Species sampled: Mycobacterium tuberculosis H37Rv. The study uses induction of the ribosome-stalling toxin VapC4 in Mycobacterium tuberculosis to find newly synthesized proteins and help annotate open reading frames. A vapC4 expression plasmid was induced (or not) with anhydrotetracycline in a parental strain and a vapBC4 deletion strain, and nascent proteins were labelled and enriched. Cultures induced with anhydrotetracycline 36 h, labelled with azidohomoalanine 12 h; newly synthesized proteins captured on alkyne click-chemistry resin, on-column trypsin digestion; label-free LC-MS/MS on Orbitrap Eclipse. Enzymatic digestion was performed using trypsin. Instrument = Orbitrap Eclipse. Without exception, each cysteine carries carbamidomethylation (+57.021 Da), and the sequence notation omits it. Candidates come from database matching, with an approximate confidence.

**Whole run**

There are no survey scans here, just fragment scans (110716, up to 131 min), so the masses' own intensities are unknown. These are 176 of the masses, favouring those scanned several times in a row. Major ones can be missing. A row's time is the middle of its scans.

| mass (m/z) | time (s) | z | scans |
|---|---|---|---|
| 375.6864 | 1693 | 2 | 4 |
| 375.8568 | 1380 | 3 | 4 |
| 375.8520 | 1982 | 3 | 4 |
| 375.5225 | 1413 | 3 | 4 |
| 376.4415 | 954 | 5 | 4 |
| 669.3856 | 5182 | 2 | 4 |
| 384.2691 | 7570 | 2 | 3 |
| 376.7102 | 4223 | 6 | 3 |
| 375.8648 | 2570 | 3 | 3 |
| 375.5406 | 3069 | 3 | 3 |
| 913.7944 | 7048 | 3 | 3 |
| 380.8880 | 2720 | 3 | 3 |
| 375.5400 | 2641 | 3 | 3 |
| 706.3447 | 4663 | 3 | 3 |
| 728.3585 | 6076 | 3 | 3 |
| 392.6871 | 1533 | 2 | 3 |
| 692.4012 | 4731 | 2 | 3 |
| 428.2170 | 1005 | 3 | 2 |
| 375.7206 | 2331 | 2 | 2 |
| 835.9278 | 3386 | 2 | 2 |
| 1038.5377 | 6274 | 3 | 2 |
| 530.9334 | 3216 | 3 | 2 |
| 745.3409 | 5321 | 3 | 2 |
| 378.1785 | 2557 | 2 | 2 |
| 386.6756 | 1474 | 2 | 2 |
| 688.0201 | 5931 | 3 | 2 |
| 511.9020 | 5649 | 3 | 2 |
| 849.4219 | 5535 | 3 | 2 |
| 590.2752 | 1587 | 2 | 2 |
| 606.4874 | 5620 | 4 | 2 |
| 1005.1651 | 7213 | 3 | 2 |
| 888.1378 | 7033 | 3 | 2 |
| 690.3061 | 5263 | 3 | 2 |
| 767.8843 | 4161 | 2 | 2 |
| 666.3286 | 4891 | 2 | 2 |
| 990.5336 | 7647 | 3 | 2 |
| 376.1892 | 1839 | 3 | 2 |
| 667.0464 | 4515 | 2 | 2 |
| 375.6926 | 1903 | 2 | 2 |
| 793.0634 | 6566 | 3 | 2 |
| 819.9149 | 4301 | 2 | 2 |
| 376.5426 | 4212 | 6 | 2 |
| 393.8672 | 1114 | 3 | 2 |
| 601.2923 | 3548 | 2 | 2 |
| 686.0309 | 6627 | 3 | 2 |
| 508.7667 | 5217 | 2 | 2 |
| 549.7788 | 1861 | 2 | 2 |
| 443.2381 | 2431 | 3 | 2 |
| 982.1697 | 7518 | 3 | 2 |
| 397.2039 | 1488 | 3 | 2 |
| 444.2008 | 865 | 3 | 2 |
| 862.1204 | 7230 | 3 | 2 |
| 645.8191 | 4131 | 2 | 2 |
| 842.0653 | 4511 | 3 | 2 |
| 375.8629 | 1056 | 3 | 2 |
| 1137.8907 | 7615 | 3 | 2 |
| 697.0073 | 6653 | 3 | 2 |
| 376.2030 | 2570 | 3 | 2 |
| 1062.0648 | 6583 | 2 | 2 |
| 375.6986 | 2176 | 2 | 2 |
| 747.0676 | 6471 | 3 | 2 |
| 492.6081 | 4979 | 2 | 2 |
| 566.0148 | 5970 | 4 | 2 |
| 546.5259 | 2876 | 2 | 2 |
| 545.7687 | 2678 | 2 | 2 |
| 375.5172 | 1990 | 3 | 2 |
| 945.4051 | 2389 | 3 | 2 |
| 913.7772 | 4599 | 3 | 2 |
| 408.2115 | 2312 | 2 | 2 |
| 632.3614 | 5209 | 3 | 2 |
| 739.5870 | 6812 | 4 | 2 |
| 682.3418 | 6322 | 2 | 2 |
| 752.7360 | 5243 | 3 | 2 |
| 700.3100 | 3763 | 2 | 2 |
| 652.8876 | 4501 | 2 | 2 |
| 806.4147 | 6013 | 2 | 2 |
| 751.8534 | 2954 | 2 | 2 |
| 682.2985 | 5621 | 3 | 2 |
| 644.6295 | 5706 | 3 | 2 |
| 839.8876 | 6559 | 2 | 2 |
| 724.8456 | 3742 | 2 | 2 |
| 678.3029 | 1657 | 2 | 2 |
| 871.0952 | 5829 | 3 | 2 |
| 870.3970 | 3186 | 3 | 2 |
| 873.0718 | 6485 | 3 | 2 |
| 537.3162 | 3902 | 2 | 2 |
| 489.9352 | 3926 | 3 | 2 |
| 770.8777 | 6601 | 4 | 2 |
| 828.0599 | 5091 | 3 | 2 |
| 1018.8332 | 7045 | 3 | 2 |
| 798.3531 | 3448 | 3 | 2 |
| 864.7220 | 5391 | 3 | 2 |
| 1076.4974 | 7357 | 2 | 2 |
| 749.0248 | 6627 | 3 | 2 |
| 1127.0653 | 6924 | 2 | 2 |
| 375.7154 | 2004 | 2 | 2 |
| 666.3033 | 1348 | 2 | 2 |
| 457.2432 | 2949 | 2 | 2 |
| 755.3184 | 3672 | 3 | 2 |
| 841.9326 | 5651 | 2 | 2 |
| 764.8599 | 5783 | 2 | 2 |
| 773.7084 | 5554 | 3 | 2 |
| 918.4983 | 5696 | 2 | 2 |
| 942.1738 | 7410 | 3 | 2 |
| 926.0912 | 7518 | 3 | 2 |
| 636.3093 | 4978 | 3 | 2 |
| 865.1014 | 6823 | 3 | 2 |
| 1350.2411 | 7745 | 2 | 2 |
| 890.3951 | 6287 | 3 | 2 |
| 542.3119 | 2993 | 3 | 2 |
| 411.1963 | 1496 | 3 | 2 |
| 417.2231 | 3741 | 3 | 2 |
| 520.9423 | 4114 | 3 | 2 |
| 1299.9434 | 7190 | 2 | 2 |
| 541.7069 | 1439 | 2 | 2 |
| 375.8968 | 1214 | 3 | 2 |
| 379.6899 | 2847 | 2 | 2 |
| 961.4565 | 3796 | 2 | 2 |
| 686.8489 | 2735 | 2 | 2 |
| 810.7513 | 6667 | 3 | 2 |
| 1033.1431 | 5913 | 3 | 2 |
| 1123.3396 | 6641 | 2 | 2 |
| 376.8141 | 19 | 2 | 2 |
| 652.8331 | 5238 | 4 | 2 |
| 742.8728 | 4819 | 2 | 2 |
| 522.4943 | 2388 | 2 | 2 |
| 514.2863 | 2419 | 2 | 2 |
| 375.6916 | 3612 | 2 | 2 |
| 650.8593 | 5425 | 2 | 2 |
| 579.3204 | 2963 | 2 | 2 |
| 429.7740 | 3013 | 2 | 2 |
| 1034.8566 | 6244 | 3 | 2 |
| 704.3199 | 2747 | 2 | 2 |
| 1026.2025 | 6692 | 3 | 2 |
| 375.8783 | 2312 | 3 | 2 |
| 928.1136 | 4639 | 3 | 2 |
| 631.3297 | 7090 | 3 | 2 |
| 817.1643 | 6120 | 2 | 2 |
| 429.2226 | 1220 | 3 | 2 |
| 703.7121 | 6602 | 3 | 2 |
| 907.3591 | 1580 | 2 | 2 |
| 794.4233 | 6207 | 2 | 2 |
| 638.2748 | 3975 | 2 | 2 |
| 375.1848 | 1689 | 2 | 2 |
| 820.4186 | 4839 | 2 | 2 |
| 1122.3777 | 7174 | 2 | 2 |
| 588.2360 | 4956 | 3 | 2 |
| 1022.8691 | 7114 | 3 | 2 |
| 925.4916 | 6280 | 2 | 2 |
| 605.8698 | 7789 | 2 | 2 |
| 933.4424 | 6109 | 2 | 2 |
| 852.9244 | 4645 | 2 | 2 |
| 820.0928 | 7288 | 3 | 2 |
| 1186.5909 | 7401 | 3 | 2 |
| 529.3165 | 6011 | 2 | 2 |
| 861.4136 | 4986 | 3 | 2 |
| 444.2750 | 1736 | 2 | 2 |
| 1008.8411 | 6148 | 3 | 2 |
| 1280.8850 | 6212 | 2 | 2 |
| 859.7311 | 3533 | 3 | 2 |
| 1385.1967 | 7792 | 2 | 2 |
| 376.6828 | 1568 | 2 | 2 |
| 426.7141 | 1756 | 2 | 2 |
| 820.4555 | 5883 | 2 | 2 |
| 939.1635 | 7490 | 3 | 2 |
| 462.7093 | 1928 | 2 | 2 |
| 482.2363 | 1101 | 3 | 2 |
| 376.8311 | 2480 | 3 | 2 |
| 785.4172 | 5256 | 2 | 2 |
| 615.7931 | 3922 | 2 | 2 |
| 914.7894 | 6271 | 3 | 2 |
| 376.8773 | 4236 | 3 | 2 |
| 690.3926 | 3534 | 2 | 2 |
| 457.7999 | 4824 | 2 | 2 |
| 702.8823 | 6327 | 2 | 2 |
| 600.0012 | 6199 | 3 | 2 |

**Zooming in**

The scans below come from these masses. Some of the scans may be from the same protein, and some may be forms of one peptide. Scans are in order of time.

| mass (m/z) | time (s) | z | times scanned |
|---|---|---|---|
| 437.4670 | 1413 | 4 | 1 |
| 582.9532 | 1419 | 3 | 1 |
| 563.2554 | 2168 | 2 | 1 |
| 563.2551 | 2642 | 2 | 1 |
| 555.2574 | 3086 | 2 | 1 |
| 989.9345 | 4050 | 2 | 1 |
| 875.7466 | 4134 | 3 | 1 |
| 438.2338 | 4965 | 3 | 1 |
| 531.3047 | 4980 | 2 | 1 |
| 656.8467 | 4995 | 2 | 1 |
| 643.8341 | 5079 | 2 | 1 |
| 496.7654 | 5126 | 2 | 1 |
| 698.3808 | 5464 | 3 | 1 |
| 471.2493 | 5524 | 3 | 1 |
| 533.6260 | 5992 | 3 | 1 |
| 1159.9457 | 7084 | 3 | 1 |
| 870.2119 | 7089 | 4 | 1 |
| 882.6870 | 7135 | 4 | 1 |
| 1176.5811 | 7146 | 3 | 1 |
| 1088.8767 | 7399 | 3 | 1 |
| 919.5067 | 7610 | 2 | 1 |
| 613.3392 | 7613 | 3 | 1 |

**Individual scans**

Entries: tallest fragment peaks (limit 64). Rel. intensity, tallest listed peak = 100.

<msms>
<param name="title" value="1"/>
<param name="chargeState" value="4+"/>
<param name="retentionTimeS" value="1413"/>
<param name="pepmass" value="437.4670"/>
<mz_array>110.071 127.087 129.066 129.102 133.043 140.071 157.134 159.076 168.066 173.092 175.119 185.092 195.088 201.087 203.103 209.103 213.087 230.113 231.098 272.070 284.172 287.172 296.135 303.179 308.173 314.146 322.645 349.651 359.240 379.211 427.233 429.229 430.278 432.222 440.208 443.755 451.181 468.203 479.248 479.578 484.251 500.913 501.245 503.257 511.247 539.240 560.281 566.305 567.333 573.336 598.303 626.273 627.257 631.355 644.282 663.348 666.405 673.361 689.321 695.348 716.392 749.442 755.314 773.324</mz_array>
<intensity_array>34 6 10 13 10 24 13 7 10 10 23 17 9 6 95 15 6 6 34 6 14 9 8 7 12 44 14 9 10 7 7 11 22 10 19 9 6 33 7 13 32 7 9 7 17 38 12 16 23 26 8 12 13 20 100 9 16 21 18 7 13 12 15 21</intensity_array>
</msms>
Candidate: GATQGHSGTHM[+15.9949]VHAALR (prob. 99%)
Source protein: Alanine--tRNA ligase (alaS, P9WFW7)
Labelled peaks:
  175.12 y1 +R
  359.24 y3 +AL
  430.28 y4 +A
  567.33 y5 +H
  284.17 y5++
  666.41 y6 +V
  598.30 y11++
  695.35 y13++ +GH
  129.07 b2 +GA
  230.11 b3 +T
  749.44 y7-CH4SO
  566.31 y11-CH4SO++
  663.35 y13-CH4SO++
  110.07 immonium H
Further peaks fit a co-eluting peptide: TECGLHAS (2+), giving b2 231.10, y3 314.15, y4 427.23, y5 484.25, y6 644.28, y7 773.32

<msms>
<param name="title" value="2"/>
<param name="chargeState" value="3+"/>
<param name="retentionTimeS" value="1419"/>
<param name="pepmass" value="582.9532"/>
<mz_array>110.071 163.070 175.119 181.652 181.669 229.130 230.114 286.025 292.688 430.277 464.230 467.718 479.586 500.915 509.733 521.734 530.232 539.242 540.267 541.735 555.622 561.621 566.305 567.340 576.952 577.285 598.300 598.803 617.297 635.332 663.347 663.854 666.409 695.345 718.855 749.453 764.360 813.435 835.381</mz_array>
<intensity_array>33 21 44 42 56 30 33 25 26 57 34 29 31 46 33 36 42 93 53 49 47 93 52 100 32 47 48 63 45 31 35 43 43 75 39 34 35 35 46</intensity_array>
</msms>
Same neutral mass as scan 1, at another charge and at about the same time. Shared peaks include scan 1's b3, y1, y4, y5, y6, y11++ and y13++.
Candidate: GATQGHSGTHM[+15.9949]VHAALR (prob. 99%)
Source protein: Alanine--tRNA ligase (alaS, P9WFW7)
Labelled peaks:
  175.12 y1 +R
  430.28 y4 +AAL
  567.34 y5 +H
  666.41 y6 +V
  813.44 y7 +M[+15.9949]
  598.30 y11++
  695.35 y13++ +GH
  540.27 y15+++ +TQ
  230.11 b3 +GAT
  467.72 b10++
  566.31 y11-CH4SO++
  663.35 y13-CH4SO++
  561.62 precursor-CH4SO+++
  576.95 precursor-H2O+++
  577.29 precursor-NH3+++
  110.07 immonium H
  598.80 y11++ isotope
  663.85 y13-CH4SO++ isotope

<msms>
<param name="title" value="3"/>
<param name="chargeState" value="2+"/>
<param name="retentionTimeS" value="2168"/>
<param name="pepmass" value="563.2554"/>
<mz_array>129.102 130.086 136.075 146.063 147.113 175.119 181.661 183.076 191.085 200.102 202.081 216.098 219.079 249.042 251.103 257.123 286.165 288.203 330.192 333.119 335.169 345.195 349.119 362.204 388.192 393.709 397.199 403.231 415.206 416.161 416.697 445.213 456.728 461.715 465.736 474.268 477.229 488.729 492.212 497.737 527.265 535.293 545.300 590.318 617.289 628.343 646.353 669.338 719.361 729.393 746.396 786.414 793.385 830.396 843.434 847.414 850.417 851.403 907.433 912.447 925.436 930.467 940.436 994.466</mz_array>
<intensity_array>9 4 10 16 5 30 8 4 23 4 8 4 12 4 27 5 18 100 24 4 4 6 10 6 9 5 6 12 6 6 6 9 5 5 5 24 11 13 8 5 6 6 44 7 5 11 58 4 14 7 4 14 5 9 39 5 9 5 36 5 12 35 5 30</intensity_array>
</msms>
Candidate: MSGGM[+15.9949]TAADLR (prob. 99%)
Source protein: Alanine--tRNA ligase (alaS, P9WFW7)
Labelled peaks:
  175.12 y1 +R
  288.20 y2 +L
  403.23 y3 +D
  474.27 y4 +A
  545.30 y5 +A
  646.35 y6 +T
  793.39 y7 +M[+15.9949]
  397.20 y7++
  850.42 y8 +G
  907.43 y9 +G
  994.47 y10 +S
  497.74 y10++
  219.08 b2 +MS
  333.12 b4 +GG
  628.34 y6-H2O
  729.39 y7-CH4SO
  388.19 y7-H2O++
  786.41 y8-CH4SO
  416.70 y8-H2O++
  843.43 y9-CH4SO
  445.21 y9-H2O++
  930.47 y10-CH4SO
  465.74 y10-CH4SO++
  488.73 y10-H2O++
  416.16 b5-CH4SO
  191.09 a2
  202.08 SGG internal
  349.12 SGGM[+15.9949] internal

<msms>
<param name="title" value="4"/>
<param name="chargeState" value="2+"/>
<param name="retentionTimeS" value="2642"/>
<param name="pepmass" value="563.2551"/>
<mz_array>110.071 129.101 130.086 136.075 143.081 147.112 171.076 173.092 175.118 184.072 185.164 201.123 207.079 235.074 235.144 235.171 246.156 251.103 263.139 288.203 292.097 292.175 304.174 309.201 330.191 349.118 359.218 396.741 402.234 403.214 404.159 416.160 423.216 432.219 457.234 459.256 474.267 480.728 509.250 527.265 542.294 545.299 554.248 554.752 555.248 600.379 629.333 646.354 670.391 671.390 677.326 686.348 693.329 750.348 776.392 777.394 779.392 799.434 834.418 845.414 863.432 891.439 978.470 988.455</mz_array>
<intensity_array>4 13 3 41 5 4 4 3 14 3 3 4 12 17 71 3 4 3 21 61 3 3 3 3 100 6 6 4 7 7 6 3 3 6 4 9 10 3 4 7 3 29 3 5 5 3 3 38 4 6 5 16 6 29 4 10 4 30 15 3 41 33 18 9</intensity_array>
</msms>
Same precursor as scan 3, but 8 min later. A modification may sit on another residue here, which would move the fragments between the two sites. Shared peaks include scan 3's y1, y2, y4, y5 and y6.
Candidate: M[+15.9949]SGGMTAADLR (prob. 99%)
Source protein: Alanine--tRNA ligase (alaS, P9WFW7)
Labelled peaks:
  175.12 y1 +R
  288.20 y2 +L
  474.27 y4 +AD
  545.30 y5 +A
  646.35 y6 +T
  777.39 y7 +M
  834.42 y8 +G
  891.44 y9 +G
  978.47 y10 +S
  235.07 b2 +M[+15.9949]S
  292.10 b3 +G
  349.12 b4 +G
  629.33 y6-NH3
  480.73 y10-H2O++
  171.08 b2-CH4SO
  416.16 b5-CH4SO
  207.08 a2
  554.25 precursor-H2O++
Further peaks fit a co-eluting peptide: YVLGSM[+15.9949]GPGTK (2+), giving y1 147.11, b2 263.14, y4 402.23, y5 459.26, y7 693.33, y8 750.35, y9 863.43

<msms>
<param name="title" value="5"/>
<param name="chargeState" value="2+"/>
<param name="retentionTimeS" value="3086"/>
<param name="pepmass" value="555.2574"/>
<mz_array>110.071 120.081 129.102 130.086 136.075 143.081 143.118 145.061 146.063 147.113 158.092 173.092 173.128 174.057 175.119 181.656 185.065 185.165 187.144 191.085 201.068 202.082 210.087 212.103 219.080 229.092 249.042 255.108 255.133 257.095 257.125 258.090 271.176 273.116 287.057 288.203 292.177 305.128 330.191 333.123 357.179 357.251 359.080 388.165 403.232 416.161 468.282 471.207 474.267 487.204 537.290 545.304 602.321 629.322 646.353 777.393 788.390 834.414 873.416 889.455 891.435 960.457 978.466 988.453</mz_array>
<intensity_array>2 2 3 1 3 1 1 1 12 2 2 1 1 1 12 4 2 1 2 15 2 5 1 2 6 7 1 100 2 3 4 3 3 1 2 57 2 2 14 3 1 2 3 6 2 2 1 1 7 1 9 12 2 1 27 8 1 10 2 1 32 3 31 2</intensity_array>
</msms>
Against scan 4, the neutral mass is about 16.00 Da lighter. Shared peaks include that scan's y2, y4, y5, y6, y7, y8, y9 and y10. Shifted by that mass: that scan's b2 to 219.08, b4 to 333.12.
Candidate: MSGGMTAADLR (prob. 99%)
Source protein: Alanine--tRNA ligase (alaS, P9WFW7)
Labelled peaks:
  175.12 y1 +R
  288.20 y2 +L
  403.23 y3 +D
  474.27 y4 +A
  545.30 y5 +A
  646.35 y6 +T
  777.39 y7 +M
  834.41 y8 +G
  891.44 y9 +G
  978.47 y10 +S
  219.08 b2 +MS
  333.12 b4 +GG
  158.09 y1-NH3
  271.18 y2-NH3
  629.32 y6-NH3
  960.46 y10-H2O
  201.07 b2-H2O
  258.09 b3-H2O
  191.09 a2
  305.13 a4
  143.08 AA internal
  145.06 SG internal
  173.09 TA internal
  202.08 SGG internal

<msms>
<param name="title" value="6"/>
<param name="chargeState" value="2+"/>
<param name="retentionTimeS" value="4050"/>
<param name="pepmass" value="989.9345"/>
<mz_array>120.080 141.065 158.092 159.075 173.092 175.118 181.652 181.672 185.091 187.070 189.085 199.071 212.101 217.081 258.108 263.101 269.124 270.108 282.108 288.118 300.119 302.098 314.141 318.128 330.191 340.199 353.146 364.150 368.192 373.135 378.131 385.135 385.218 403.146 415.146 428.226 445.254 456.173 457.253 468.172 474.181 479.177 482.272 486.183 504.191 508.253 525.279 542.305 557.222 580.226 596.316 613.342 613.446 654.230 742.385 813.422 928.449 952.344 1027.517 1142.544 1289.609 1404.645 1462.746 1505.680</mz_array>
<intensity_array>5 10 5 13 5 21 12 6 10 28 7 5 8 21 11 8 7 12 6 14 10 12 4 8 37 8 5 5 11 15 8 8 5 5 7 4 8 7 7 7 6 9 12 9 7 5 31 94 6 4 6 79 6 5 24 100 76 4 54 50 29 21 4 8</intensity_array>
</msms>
Candidate: ADADTTDFDVDAEAPGGGVR (prob. 99%)
Source protein: Conserved protein similar to jag protein (Rv3920c, O53598)
Labelled peaks:
  175.12 y1 +R
  445.25 y5
  542.31 y6 +P
  613.34 y7 +A
  742.39 y8 +E
  813.42 y9 +A
  928.45 y10 +D
  1027.52 y11 +V
  1142.54 y12 +D
  1289.61 y13 +F
  1404.65 y14 +D
  1505.68 y15 +T
  187.07 b2 +AD
  258.11 b3 +A
  373.14 b4 +D
  474.18 b5 +T
  952.34 b9
  158.09 y1-NH3
  428.23 y5-NH3
  525.28 y6-NH3
  596.32 y7-NH3
  456.17 b5-H2O
  557.22 b6-H2O
  159.08 a2
  189.09 DT-CO internal
  199.07 DT-H2O internal
  212.10 PGG internal
  217.08 DT internal
  263.10 DF internal
  269.12 PGGG internal
  270.11 ADT-H2O internal
  288.12 ADT internal
  300.12 DTT-H2O internal
  302.10 DAD internal
  318.13 DTT internal
  364.15 TDF internal
  368.19 PGGGV internal
  378.13 DFD internal
  403.15 DADT internal
  479.18 TDFD internal
  120.08 immonium F

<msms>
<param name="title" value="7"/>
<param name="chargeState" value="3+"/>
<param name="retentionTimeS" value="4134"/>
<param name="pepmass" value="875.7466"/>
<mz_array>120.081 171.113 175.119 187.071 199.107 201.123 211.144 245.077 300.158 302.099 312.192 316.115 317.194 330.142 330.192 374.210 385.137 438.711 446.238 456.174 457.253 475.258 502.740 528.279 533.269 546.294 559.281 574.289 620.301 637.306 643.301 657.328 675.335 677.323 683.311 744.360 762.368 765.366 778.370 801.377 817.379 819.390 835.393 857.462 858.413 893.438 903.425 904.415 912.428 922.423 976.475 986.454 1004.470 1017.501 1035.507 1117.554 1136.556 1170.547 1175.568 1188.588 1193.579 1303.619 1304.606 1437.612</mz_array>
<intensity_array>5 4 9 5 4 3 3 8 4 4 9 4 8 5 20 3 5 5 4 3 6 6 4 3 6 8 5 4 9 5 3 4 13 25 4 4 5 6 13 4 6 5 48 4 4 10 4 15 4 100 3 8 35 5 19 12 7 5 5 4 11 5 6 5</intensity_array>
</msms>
Candidate: TPLYAESGGQIADEGTISGTGSSEAAR (prob. 99%)
Source protein: Alanine--tRNA ligase (alaS, P9WFW7)
Labelled peaks:
  175.12 y1 +R
  317.19 y3 +AA
  446.24 y4 +E
  533.27 y5 +S
  620.30 y6 +S
  677.32 y7 +G
  778.37 y8 +T
  835.39 y9 +G
  922.42 y10 +S
  1035.51 y11 +I
  1136.56 y12 +T
  1193.58 y13 +G
  199.11 b2 +TP
  312.19 b3 +L
  475.26 b4 +Y
  546.29 b5 +A
  675.34 b6 +E
  762.37 b7 +S
  819.39 b8 +G
  1004.47 b10 +GQ
  1117.55 b11 +I
  1188.59 b12 +A
  1303.62 b13 +D
  817.38 y9-H2O
  904.42 y10-H2O
  1017.50 y11-H2O
  1175.57 y13-H2O
  1304.61 y14-H2O
  528.28 b5-H2O
  657.33 b6-H2O
  744.36 b7-H2O
  801.38 b8-H2O
  986.45 b10-H2O
  171.11 a2
  976.48 a10
  187.07 AD internal
  201.12 IS internal
  211.14 PL internal
  245.08 DE internal
  300.16 IAD internal
  302.10 DEG internal
  316.12 ADE internal
  330.14 SGGQ internal
  374.21 PLY internal
  574.29 PLYAE internal

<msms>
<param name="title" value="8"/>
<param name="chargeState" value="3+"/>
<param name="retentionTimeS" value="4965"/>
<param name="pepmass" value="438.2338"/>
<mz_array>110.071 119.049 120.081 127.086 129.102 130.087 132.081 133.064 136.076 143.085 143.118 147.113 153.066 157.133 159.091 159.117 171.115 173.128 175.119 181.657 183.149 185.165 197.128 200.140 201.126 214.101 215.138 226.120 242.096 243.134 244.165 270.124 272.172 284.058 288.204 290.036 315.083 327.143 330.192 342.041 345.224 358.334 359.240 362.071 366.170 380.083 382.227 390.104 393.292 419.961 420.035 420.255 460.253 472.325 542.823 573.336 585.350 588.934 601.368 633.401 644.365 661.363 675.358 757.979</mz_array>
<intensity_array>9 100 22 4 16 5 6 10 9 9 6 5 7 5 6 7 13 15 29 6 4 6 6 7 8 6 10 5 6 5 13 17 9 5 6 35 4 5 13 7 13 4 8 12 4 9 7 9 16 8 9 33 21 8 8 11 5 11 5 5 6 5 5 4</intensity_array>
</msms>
Candidate: NPTGIDAALDAVR (prob. 90%)
Source protein: Alanine--tRNA ligase (alaS, P9WFW7)
Labelled peaks:
  175.12 y1 +R
  345.22 y3 +AV
  460.25 y4 +D
  573.34 y5 +L

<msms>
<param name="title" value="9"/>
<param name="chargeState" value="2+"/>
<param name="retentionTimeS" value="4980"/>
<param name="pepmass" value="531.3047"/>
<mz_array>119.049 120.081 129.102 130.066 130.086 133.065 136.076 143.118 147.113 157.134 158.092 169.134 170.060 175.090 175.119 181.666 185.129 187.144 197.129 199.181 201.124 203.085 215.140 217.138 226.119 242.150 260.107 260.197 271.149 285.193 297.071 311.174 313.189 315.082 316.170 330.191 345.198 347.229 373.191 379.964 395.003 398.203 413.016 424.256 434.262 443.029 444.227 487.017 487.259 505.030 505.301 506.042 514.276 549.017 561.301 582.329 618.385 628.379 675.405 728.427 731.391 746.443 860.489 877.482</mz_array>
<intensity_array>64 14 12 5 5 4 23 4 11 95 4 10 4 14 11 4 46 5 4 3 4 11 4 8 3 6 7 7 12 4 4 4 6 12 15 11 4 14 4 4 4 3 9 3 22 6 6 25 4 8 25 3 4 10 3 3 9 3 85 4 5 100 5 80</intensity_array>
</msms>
Candidate: ALMAGLASSLK (prob. 99%)
Source protein: Alanine--tRNA ligase (alaS, P9WFW7)
Labelled peaks:
  147.11 y1 +K
  260.20 y2 +L
  347.23 y3 +S
  434.26 y4 +S
  505.30 y5 +A
  618.39 y6 +L
  675.41 y7 +G
  746.44 y8 +A
  877.48 y9 +M
  185.13 b2 +AL
  316.17 b3 +M
  444.23 b5 +AG
  129.10 y1-H2O
  130.09 y1-NH3
  728.43 y8-H2O
  157.13 a2
  175.09 MA-CO internal
  201.12 SL internal
  203.09 MA internal
  242.15 AGL internal
  260.11 MAG internal
  313.19 AGLA internal
  373.19 LMAG internal

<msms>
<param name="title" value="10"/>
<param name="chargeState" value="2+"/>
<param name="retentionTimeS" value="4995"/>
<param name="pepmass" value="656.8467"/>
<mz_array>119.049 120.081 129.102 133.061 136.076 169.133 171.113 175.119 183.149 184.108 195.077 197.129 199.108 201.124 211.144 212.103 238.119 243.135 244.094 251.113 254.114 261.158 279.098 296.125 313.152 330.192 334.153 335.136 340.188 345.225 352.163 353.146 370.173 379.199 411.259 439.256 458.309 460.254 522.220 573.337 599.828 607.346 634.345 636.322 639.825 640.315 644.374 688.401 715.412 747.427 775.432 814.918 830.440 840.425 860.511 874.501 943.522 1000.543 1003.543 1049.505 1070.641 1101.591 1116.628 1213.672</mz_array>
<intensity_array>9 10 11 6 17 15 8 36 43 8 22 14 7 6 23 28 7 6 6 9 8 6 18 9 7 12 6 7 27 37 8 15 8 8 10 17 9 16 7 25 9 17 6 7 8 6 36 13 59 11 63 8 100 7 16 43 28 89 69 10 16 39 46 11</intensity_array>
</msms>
Same neutral mass as scan 8, in a different charge state. The peaks in common include that scan's y1, y3, y4 and y5.
Candidate: NPTGIDAALDAVR (prob. 99%)
Source protein: Alanine--tRNA ligase (alaS, P9WFW7)
Labelled peaks:
  175.12 y1 +R
  345.23 y3 +AV
  460.25 y4 +D
  573.34 y5 +L
  644.37 y6 +A
  715.41 y7 +A
  830.44 y8 +D
  943.52 y9 +I
  1000.54 y10 +G
  1101.59 y11 +T
  599.83 y12++ +P
  212.10 b2 +NP
  313.15 b3 +T
  370.17 b4 +G
  195.08 b2-NH3
  296.13 b3-NH3
  352.16 b4-H2O
  353.15 b4-NH3
  184.11 a2
  171.11 GI internal
  199.11 PT internal
Further peaks fit a co-eluting peptide: VPLEVSTEALVR (2+), giving b2 197.13, b4 439.26, y4 458.31, y6 688.40, y7 775.43, y8 874.50, y9 1003.54, y10 1116.63

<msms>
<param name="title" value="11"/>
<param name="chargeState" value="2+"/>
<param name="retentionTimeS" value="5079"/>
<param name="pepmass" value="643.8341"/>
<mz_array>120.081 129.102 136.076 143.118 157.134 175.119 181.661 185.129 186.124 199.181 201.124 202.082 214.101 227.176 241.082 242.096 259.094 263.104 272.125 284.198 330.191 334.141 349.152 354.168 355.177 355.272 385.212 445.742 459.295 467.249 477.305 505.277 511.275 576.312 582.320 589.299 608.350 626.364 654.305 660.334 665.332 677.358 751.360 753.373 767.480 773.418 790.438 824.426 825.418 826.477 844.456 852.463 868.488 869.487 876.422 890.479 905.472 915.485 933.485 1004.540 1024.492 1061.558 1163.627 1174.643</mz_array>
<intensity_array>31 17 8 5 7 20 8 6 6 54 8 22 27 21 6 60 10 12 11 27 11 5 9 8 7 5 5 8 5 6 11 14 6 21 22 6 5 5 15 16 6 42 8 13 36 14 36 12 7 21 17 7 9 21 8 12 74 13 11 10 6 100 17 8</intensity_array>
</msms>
Candidate: EELAALADEVAR (prob. 90%)
Source protein: Conserved protein similar to jag protein (Rv3920c, O53598)
Labelled peaks:
  175.12 y1 +R
  589.30 y5
  660.33 y6 +A
  773.42 y7 +L
  844.46 y8 +A
  915.49 y9 +A
  259.09 b2 +EE
  241.08 b2-H2O
  354.17 b3-H2O
Further peaks fit a co-eluting peptide: ILGVDLTASAATR (2+), giving b2 227.18, b3 284.20, y5 505.28, y6 576.31, y7 677.36, y9 905.47, y10 1004.54, y11 1061.56, y12 1174.64

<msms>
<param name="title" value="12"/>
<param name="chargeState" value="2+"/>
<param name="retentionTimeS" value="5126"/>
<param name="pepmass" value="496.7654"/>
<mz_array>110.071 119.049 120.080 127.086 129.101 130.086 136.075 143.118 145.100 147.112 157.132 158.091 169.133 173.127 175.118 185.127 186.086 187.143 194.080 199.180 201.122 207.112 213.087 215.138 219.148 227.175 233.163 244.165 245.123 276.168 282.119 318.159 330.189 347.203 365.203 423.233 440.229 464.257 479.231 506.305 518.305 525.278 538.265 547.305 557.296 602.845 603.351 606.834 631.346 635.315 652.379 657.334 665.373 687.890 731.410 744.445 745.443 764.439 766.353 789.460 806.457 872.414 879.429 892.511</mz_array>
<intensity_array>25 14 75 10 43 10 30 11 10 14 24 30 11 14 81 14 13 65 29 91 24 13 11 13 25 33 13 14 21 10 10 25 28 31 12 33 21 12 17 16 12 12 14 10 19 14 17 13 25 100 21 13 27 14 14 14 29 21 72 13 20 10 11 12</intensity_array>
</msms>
Candidate: LIMPDFTR (prob. 99%)
Source protein: Esterase Rv1288 (Rv1288, P9WM39)
Labelled peaks:
  175.12 y1 +R
  276.17 y2 +T
  423.23 y3 +F
  538.27 y4 +D
  635.32 y5 +P
  318.16 y5++
  766.35 y6 +M
  879.43 y7 +I
  440.23 y7++
  227.18 b2 +LI
  158.09 y1-NH3
  199.18 a2
  120.08 immonium F

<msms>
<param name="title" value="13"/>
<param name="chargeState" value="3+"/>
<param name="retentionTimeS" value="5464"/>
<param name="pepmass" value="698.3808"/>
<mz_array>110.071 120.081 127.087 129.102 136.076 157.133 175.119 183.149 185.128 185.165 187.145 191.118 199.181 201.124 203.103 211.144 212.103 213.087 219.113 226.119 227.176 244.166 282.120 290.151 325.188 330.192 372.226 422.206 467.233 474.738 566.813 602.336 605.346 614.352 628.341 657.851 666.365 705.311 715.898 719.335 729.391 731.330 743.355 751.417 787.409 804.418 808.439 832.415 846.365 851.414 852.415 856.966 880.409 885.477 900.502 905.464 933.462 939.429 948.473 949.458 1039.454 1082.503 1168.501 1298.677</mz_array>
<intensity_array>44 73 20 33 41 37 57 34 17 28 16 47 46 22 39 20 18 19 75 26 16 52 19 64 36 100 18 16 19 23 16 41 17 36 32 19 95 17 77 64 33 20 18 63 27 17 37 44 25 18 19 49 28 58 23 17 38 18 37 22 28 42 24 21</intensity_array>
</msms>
Candidate: [-17.0265]-QVLGPNAVQAGSLNRPGYLR (prob. 99%)
Source protein: Alanine--tRNA ligase (alaS, P9WFW7)
Labelled peaks:
  175.12 y1 +R
  605.35 y5
  566.81 y10++
  602.34 y11++ +A
  666.37 y12++ +Q
  715.90 y13++ +V
  751.42 y14++ +A
  808.44 y15++ +N
  856.97 y16++ +P
  885.48 y17++ +G
  657.85 y12-NH3++
  136.08 immonium Y

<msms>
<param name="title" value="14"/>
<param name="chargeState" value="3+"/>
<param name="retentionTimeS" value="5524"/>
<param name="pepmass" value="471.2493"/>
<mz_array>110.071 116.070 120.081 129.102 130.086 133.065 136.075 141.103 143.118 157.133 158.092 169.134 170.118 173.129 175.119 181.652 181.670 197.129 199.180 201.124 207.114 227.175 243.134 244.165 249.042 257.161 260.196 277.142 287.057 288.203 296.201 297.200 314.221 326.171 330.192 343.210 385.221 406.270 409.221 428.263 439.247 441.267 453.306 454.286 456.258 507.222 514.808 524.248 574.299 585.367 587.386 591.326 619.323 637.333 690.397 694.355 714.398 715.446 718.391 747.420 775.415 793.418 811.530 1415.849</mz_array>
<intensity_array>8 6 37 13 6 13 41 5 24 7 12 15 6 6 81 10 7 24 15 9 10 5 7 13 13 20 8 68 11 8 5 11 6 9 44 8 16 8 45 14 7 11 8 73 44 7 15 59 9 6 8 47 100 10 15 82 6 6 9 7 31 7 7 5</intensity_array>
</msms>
Candidate: RVEAYVGLDSFR (prob. 99%)
Source protein: Alanine--tRNA ligase (alaS, P9WFW7)
Labelled peaks:
  175.12 y1 +R
  409.22 y3 +SF
  524.25 y4 +D
  637.33 y5 +L
  694.36 y6 +G
  793.42 y7 +V
  385.22 b3 +RVE
  456.26 b4 +A
  619.32 b5 +Y
  718.39 b6 +V
  775.42 b7 +G
  158.09 y1-NH3
  507.22 y4-NH3
  120.08 b2-NH3++
  428.26 a4
  591.33 a5
  690.40 a6
  747.42 a7
  136.08 immonium Y

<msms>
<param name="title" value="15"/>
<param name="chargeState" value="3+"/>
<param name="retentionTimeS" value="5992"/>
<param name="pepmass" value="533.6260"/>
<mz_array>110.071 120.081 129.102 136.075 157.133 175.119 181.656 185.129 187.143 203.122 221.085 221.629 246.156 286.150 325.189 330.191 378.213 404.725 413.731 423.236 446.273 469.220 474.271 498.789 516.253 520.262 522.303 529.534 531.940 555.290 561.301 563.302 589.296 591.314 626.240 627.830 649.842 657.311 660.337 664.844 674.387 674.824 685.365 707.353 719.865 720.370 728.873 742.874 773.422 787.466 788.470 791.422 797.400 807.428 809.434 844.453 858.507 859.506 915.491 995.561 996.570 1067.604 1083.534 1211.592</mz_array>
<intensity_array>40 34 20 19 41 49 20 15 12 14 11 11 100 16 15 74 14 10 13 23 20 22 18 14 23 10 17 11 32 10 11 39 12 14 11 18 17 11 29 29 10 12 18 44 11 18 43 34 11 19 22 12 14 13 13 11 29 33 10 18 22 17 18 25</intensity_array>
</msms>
Compared with scan 11, this peptide measures about 312.20 Da heavier. The peaks in common include scan 11's y1, y5, y6, y7, y8 and y9.
Candidate: RREELAALADEVAR (prob. 99%)
Source protein: Conserved protein similar to jag protein (Rv3920c, O53598)
Labelled peaks:
  175.12 y1 +R
  246.16 y2 +A
  474.27 y4 +EV
  589.30 y5 +D
  660.34 y6 +A
  773.42 y7 +L
  844.45 y8 +A
  915.49 y9 +A
  221.63 b3++ +RRE
  286.15 b4++ +E
  378.21 b6++ +LA
  413.73 b7++ +A
  563.30 b10++ +LAD
  627.83 b11++ +E
  809.43 b7-NH3
  404.73 b7-H2O++

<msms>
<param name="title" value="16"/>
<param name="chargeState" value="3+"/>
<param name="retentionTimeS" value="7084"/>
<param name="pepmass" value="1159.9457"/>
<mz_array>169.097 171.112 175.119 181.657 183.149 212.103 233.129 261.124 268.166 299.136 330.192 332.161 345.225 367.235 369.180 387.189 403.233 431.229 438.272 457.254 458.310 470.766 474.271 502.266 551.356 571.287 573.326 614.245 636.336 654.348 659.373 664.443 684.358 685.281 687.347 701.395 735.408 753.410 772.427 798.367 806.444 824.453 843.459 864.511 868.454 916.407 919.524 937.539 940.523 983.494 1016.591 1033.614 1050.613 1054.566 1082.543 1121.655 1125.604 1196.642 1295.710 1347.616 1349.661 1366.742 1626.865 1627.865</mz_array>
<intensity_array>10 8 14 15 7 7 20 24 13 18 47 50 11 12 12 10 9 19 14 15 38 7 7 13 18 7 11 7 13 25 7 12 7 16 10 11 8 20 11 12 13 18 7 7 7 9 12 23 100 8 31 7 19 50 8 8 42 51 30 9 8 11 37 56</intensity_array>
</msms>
Candidate: LGSEPAVVALIAEGESQTVPYAVAANPAAQDLGIR (prob. 99%)
Source protein: Alanine--tRNA ligase (alaS, P9WFW7)
Labelled peaks:
  175.12 y1 +R
  345.23 y3 +GI
  458.31 y4 +L
  701.40 y6 +QD
  772.43 y7 +A
  843.46 y8 +A
  940.52 y9 +P
  470.77 y9++
  1054.57 y10 +N
  1125.60 y11 +A
  1196.64 y12 +A
  1295.71 y13 +V
  1366.74 y14 +A
  1626.87 y16 +PY
  171.11 b2 +LG
  387.19 b4 +SE
  654.35 b7 +PAV
  753.41 b8 +V
  824.45 b9 +A
  937.54 b10 +L
  1050.61 b11 +I
  1121.66 b12 +A
  369.18 b4-H2O
  636.34 b7-H2O
  735.41 b8-H2O
  806.44 b9-H2O
  919.52 b10-H2O
  169.10 PA internal
  212.10 NP internal
  233.13 PY-CO internal
  261.12 PY internal
  268.17 PAV internal
  332.16 PYA internal
  367.24 PAVV internal
  431.23 VPYA internal
  438.27 PAVVA internal
  502.27 PYAVA internal
  551.36 PAVVAL internal
  1627.87 y16 isotope

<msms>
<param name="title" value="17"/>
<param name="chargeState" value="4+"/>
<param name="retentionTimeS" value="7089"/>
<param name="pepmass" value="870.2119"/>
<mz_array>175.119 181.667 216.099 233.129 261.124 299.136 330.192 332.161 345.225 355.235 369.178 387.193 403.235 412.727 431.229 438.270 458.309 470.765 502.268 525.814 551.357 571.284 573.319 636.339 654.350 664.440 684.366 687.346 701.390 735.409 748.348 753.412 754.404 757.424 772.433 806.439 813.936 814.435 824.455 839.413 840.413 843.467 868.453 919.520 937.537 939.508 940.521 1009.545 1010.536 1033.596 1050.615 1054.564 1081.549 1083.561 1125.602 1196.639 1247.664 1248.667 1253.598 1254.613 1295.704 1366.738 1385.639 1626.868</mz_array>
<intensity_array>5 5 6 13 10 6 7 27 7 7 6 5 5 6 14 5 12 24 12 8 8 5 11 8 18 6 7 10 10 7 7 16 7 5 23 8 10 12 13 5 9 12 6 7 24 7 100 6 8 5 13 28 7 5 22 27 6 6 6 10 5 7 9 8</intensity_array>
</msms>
The same neutral mass as scan 16, in a different charge state and at about the same time. Recurring here: that scan's y9, y9++, y10, y11, y12, y13, y14 and y16.
Candidate: LGSEPAVVALIAEGESQTVPYAVAANPAAQDLGIR (prob. 99%)
Source protein: Alanine--tRNA ligase (alaS, P9WFW7)
Labelled peaks:
  175.12 y1 +R
  345.23 y3 +GI
  458.31 y4 +L
  701.39 y6 +QD
  772.43 y7 +A
  843.47 y8 +A
  940.52 y9 +P
  470.77 y9++
  1054.56 y10 +N
  1125.60 y11 +A
  1196.64 y12 +A
  1295.70 y13 +V
  1366.74 y14 +A
  1626.87 y16 +PY
  813.94 y16++
  387.19 b4
  654.35 b7 +PAV
  753.41 b8 +V
  824.46 b9 +A
  937.54 b10 +L
  1050.62 b11 +I
  684.37 y6-NH3
  369.18 b4-H2O
  636.34 b7-H2O
  735.41 b8-H2O
  806.44 b9-H2O
  919.52 b10-H2O
  216.10 SQ internal
  233.13 PY-CO internal
  261.12 PY internal
  332.16 PYA internal
  431.23 VPYA internal
  438.27 PAVVA internal
  502.27 PYAVA internal
  551.36 PAVVAL internal
  814.44 y16++ isotope

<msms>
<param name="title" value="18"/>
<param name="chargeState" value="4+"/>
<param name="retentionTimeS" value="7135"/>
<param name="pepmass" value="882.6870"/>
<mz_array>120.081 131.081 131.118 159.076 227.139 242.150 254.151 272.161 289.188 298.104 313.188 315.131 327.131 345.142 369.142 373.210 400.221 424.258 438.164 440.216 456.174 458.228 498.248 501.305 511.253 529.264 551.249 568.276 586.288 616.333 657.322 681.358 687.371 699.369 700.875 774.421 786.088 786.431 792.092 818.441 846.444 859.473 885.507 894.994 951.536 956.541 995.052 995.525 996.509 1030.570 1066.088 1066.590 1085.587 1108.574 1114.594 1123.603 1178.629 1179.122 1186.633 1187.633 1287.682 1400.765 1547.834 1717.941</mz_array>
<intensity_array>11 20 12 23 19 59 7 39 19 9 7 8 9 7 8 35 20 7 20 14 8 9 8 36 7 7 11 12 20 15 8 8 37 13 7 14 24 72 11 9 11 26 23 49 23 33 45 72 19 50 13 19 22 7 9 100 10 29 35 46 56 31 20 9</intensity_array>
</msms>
Candidate: YLLCSDGLSDPVSDETILEALQIPEVAESAHR (prob. 60%)
Source protein: Serine/threonine protein phosphatase PstP (pstP, P9WHW5), if the peptide is right
Labelled peaks:
  498.25 y9++
  1108.57 y10 +I

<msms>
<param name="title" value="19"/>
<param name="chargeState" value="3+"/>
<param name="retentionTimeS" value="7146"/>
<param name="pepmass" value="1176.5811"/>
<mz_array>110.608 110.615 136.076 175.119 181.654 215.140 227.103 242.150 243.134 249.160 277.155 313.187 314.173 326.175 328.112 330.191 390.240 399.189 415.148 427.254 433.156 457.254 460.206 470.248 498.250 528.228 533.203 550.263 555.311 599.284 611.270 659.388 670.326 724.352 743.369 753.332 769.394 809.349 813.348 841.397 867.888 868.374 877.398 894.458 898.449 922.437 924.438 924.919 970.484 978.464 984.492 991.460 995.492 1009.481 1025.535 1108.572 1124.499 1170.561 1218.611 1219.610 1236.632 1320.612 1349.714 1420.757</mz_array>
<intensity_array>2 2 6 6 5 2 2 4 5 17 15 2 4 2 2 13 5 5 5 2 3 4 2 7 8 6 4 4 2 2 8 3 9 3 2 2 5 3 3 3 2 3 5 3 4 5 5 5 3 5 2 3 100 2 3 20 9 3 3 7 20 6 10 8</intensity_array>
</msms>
Candidate: YLLCSDGLSDPVSDETILEALQIPEVAESAHR (prob. 99%)
Source protein: Serine/threonine protein phosphatase PstP (pstP, P9WHW5)
Labelled peaks:
  175.12 y1 +R
  470.25 y4 +SAH
  599.28 y5 +E
  670.33 y6 +A
  769.39 y7 +V
  898.45 y8 +E
  995.49 y9 +P
  498.25 y9++
  1108.57 y10 +I
  1236.63 y11 +Q
  1349.71 y12 +L
  1420.76 y13 +A
  277.16 b2 +YL
  390.24 b3 +L
  550.26 b4 +C
  809.35 b7 +SDG
  922.44 b8 +L
  1124.50 b10 +SD
  1320.61 b12 +PV
  978.46 y9-NH3
  1218.61 y11-H2O
  1219.61 y11-NH3
  991.46 b9-H2O
  249.16 a2
  1170.56 precursor-H2O+++
  215.14 TI internal
  227.10 PE internal
  242.15 LQ internal
  243.13 LE internal
  313.19 ALQ internal
  314.17 LEA internal
  399.19 SDPV internal
  427.25 ILEA internal
  433.16 SDET internal
  528.23 PVSDE internal
  136.08 immonium Y

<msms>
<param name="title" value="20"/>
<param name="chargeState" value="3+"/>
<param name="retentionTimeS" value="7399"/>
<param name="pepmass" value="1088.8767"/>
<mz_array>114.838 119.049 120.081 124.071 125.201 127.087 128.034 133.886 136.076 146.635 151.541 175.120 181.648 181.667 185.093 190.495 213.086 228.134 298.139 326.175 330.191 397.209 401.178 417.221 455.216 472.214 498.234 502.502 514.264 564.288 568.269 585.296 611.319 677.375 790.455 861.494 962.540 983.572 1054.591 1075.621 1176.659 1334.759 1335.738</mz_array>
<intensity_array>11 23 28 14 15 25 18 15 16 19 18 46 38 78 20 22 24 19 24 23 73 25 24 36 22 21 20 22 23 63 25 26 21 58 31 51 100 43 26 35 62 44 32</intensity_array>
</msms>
Candidate: AGNSAIAAQVEMEPDLEGM[+15.9949]GTTLTAILFAGNR (prob. 55%); AGNSAIAAQVEM[+15.9949]EPDLEGMGTTLTAILFAGNR (prob. 35%)
Too few site-determining ions to place the modification firmly.
Source protein: Serine/threonine protein phosphatase PstP (pstP, P9WHW5)
Labelled peaks for the leading candidate:
  175.12 y1 +R
  417.22 y4 +AGN
  564.29 y5 +F
  677.38 y6 +L
  790.46 y7 +I
  861.49 y8 +A
  962.54 y9 +T
  1075.62 y10 +L
  1176.66 y11 +T
  1334.76 y13 +GT
  401.18 b5
  514.26 b6 +I
  585.30 b7 +A
  568.27 b7-NH3
  185.09 PD-CO internal
  213.09 PD internal
  228.13 QV internal
  455.22 EPDL internal
  120.08 immonium F

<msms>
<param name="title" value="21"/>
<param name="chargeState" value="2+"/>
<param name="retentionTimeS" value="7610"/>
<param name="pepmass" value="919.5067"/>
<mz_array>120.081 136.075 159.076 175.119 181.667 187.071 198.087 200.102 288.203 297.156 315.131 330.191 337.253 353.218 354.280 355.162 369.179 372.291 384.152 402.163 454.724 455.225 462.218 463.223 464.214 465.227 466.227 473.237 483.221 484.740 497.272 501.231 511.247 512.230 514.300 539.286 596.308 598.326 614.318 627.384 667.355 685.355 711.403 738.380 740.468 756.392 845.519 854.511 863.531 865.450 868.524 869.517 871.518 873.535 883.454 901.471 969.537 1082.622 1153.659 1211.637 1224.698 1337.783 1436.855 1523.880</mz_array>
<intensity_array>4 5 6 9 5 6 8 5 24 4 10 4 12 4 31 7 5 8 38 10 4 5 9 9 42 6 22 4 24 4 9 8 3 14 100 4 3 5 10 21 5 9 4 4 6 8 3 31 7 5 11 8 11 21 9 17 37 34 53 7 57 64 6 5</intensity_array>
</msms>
Candidate: DAQSVLAAIDNLLPEIR (prob. 99%)
Source protein: Flavin-dependent monooxygenase, oxygenase subunit HsaA (hsaA, P9WJA1)
Labelled peaks:
  175.12 y1 +R
  288.20 y2 +I
  514.30 y4 +PE
  627.38 y5 +L
  740.47 y6 +L
  854.51 y7 +N
  969.54 y8 +D
  1082.62 y9 +I
  1153.66 y10 +A
  1224.70 y11 +A
  1337.78 y12 +L
  1436.86 y13 +V
  1523.88 y14 +S
  187.07 b2 +DA
  315.13 b3 +Q
  402.16 b4 +S
  501.23 b5 +V
  614.32 b6 +L
  685.36 b7 +A
  756.39 b8 +A
  1211.64 b12
  497.27 y4-NH3
  384.15 b4-H2O
  483.22 b5-H2O
  596.31 b6-H2O
  738.38 b8-H2O
  159.08 a2
  473.24 a5
  200.10 AQ internal

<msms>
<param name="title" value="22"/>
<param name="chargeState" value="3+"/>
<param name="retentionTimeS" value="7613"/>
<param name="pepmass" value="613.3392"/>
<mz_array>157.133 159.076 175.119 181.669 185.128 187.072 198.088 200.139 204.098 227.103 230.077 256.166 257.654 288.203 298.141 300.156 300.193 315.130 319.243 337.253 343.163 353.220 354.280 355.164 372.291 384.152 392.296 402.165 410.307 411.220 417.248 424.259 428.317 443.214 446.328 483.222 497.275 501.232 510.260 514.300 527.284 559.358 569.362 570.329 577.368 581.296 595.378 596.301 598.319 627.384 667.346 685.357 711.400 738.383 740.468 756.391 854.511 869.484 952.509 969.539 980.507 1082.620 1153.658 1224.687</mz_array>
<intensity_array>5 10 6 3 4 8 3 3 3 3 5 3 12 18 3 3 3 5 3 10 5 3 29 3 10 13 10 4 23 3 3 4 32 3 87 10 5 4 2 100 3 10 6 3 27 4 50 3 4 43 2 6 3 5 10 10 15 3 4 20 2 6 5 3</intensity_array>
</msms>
The same neutral mass as scan 21, in a different charge state and at about the same time. Recurring here: scan 21's y4, y5, y6, y7, y8, y9, y10 and y11.
Candidate: DAQSVLAAIDNLLPEIR (prob. 99%)
Source protein: Flavin-dependent monooxygenase, oxygenase subunit HsaA (hsaA, P9WJA1)
Labelled peaks:
  175.12 y1 +R
  288.20 y2 +I
  417.25 y3 +E
  514.30 y4 +P
  257.65 y4++
  627.38 y5 +L
  740.47 y6 +L
  854.51 y7 +N
  969.54 y8 +D
  1082.62 y9 +I
  1153.66 y10 +A
  1224.69 y11 +A
  187.07 b2 +DA
  315.13 b3 +Q
  402.17 b4 +S
  501.23 b5 +V
  685.36 b7 +LA
  756.39 b8 +A
  497.28 y4-NH3
  952.51 y8-NH3
  384.15 b4-H2O
  483.22 b5-H2O
  596.30 b6-H2O
  667.35 b7-H2O
  738.38 b8-H2O
  159.08 a2
  157.13 LA-CO internal
  185.13 LA internal
  227.10 PE internal
  230.08 DN internal
  256.17 LAA internal
  300.16 AID internal
  300.19 SVL internal
  343.16 IDN internal

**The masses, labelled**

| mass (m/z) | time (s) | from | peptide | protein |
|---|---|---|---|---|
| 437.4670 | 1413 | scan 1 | GATQGHSGTHM[+15.9949]VHAALR | alaS |
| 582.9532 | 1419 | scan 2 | GATQGHSGTHM[+15.9949]VHAALR | alaS |
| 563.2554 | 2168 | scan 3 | MSGGM[+15.9949]TAADLR | alaS |
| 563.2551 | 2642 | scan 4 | M[+15.9949]SGGMTAADLR | alaS |
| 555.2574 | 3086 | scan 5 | MSGGMTAADLR | alaS |
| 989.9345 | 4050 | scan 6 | ADADTTDFDVDAEAPGGGVR | Conserved protein similar to jag protein (O53598) |
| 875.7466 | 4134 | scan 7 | TPLYAESGGQIADEGTISGTGSSEAAR | alaS |
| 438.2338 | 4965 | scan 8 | NPTGIDAALDAVR | alaS |
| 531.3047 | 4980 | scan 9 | ALMAGLASSLK | alaS |
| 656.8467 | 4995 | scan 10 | NPTGIDAALDAVR | alaS |
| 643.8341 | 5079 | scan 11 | EELAALADEVAR | Conserved protein similar to jag protein (O53598) |
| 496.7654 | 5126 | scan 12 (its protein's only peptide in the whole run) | LIMPDFTR | Rv1288 (rests on one peptide) |
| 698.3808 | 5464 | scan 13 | [-17.0265]-QVLGPNAVQAGSLNRPGYLR | alaS |
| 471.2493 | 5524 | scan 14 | RVEAYVGLDSFR | alaS |
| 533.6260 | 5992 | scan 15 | RREELAALADEVAR | Conserved protein similar to jag protein (O53598) |
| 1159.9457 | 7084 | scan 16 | LGSEPAVVALIAEGESQTVPYAVAANPAAQDLGIR | alaS |
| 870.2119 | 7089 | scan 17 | LGSEPAVVALIAEGESQTVPYAVAANPAAQDLGIR | alaS |
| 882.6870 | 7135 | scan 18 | YLLCSDGLSDPVSDETILEALQIPEVAESAHR (uncertain) | pstP, if the peptide is right |
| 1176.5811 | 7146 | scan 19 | YLLCSDGLSDPVSDETILEALQIPEVAESAHR | pstP |
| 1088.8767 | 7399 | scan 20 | AGNSAIAAQVEMEPDLEGM[+15.9949]GTTLTAILFAGNR (site uncertain) | pstP |
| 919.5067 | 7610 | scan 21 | DAQSVLAAIDNLLPEIR | hsaA |
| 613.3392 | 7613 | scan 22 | DAQSVLAAIDNLLPEIR | hsaA |

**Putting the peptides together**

- Scans 1, 2, 3, 4, 5, 7, 8, 9, 10, 13, 14, 16 and 17: 8 peptides of Alanine--tRNA ligase (alaS, P9WFW7). These scans cover residues 511-537, 579-615, 715-726, 733-743, 799-809, 819-853 and 882-894 of its 904 residues.
- Scans 6, 11 and 15: 3 peptides of Conserved protein similar to jag protein (Rv3920c, O53598). These scans cover residues 2-21 and 124-137 of its 187 residues.
- Scans 19 and 20: 2 peptides of Serine/threonine protein phosphatase PstP (pstP, P9WHW5). These scans cover residues 79-110 and 186-217 of its 514 residues. Scan 18 may belong here too.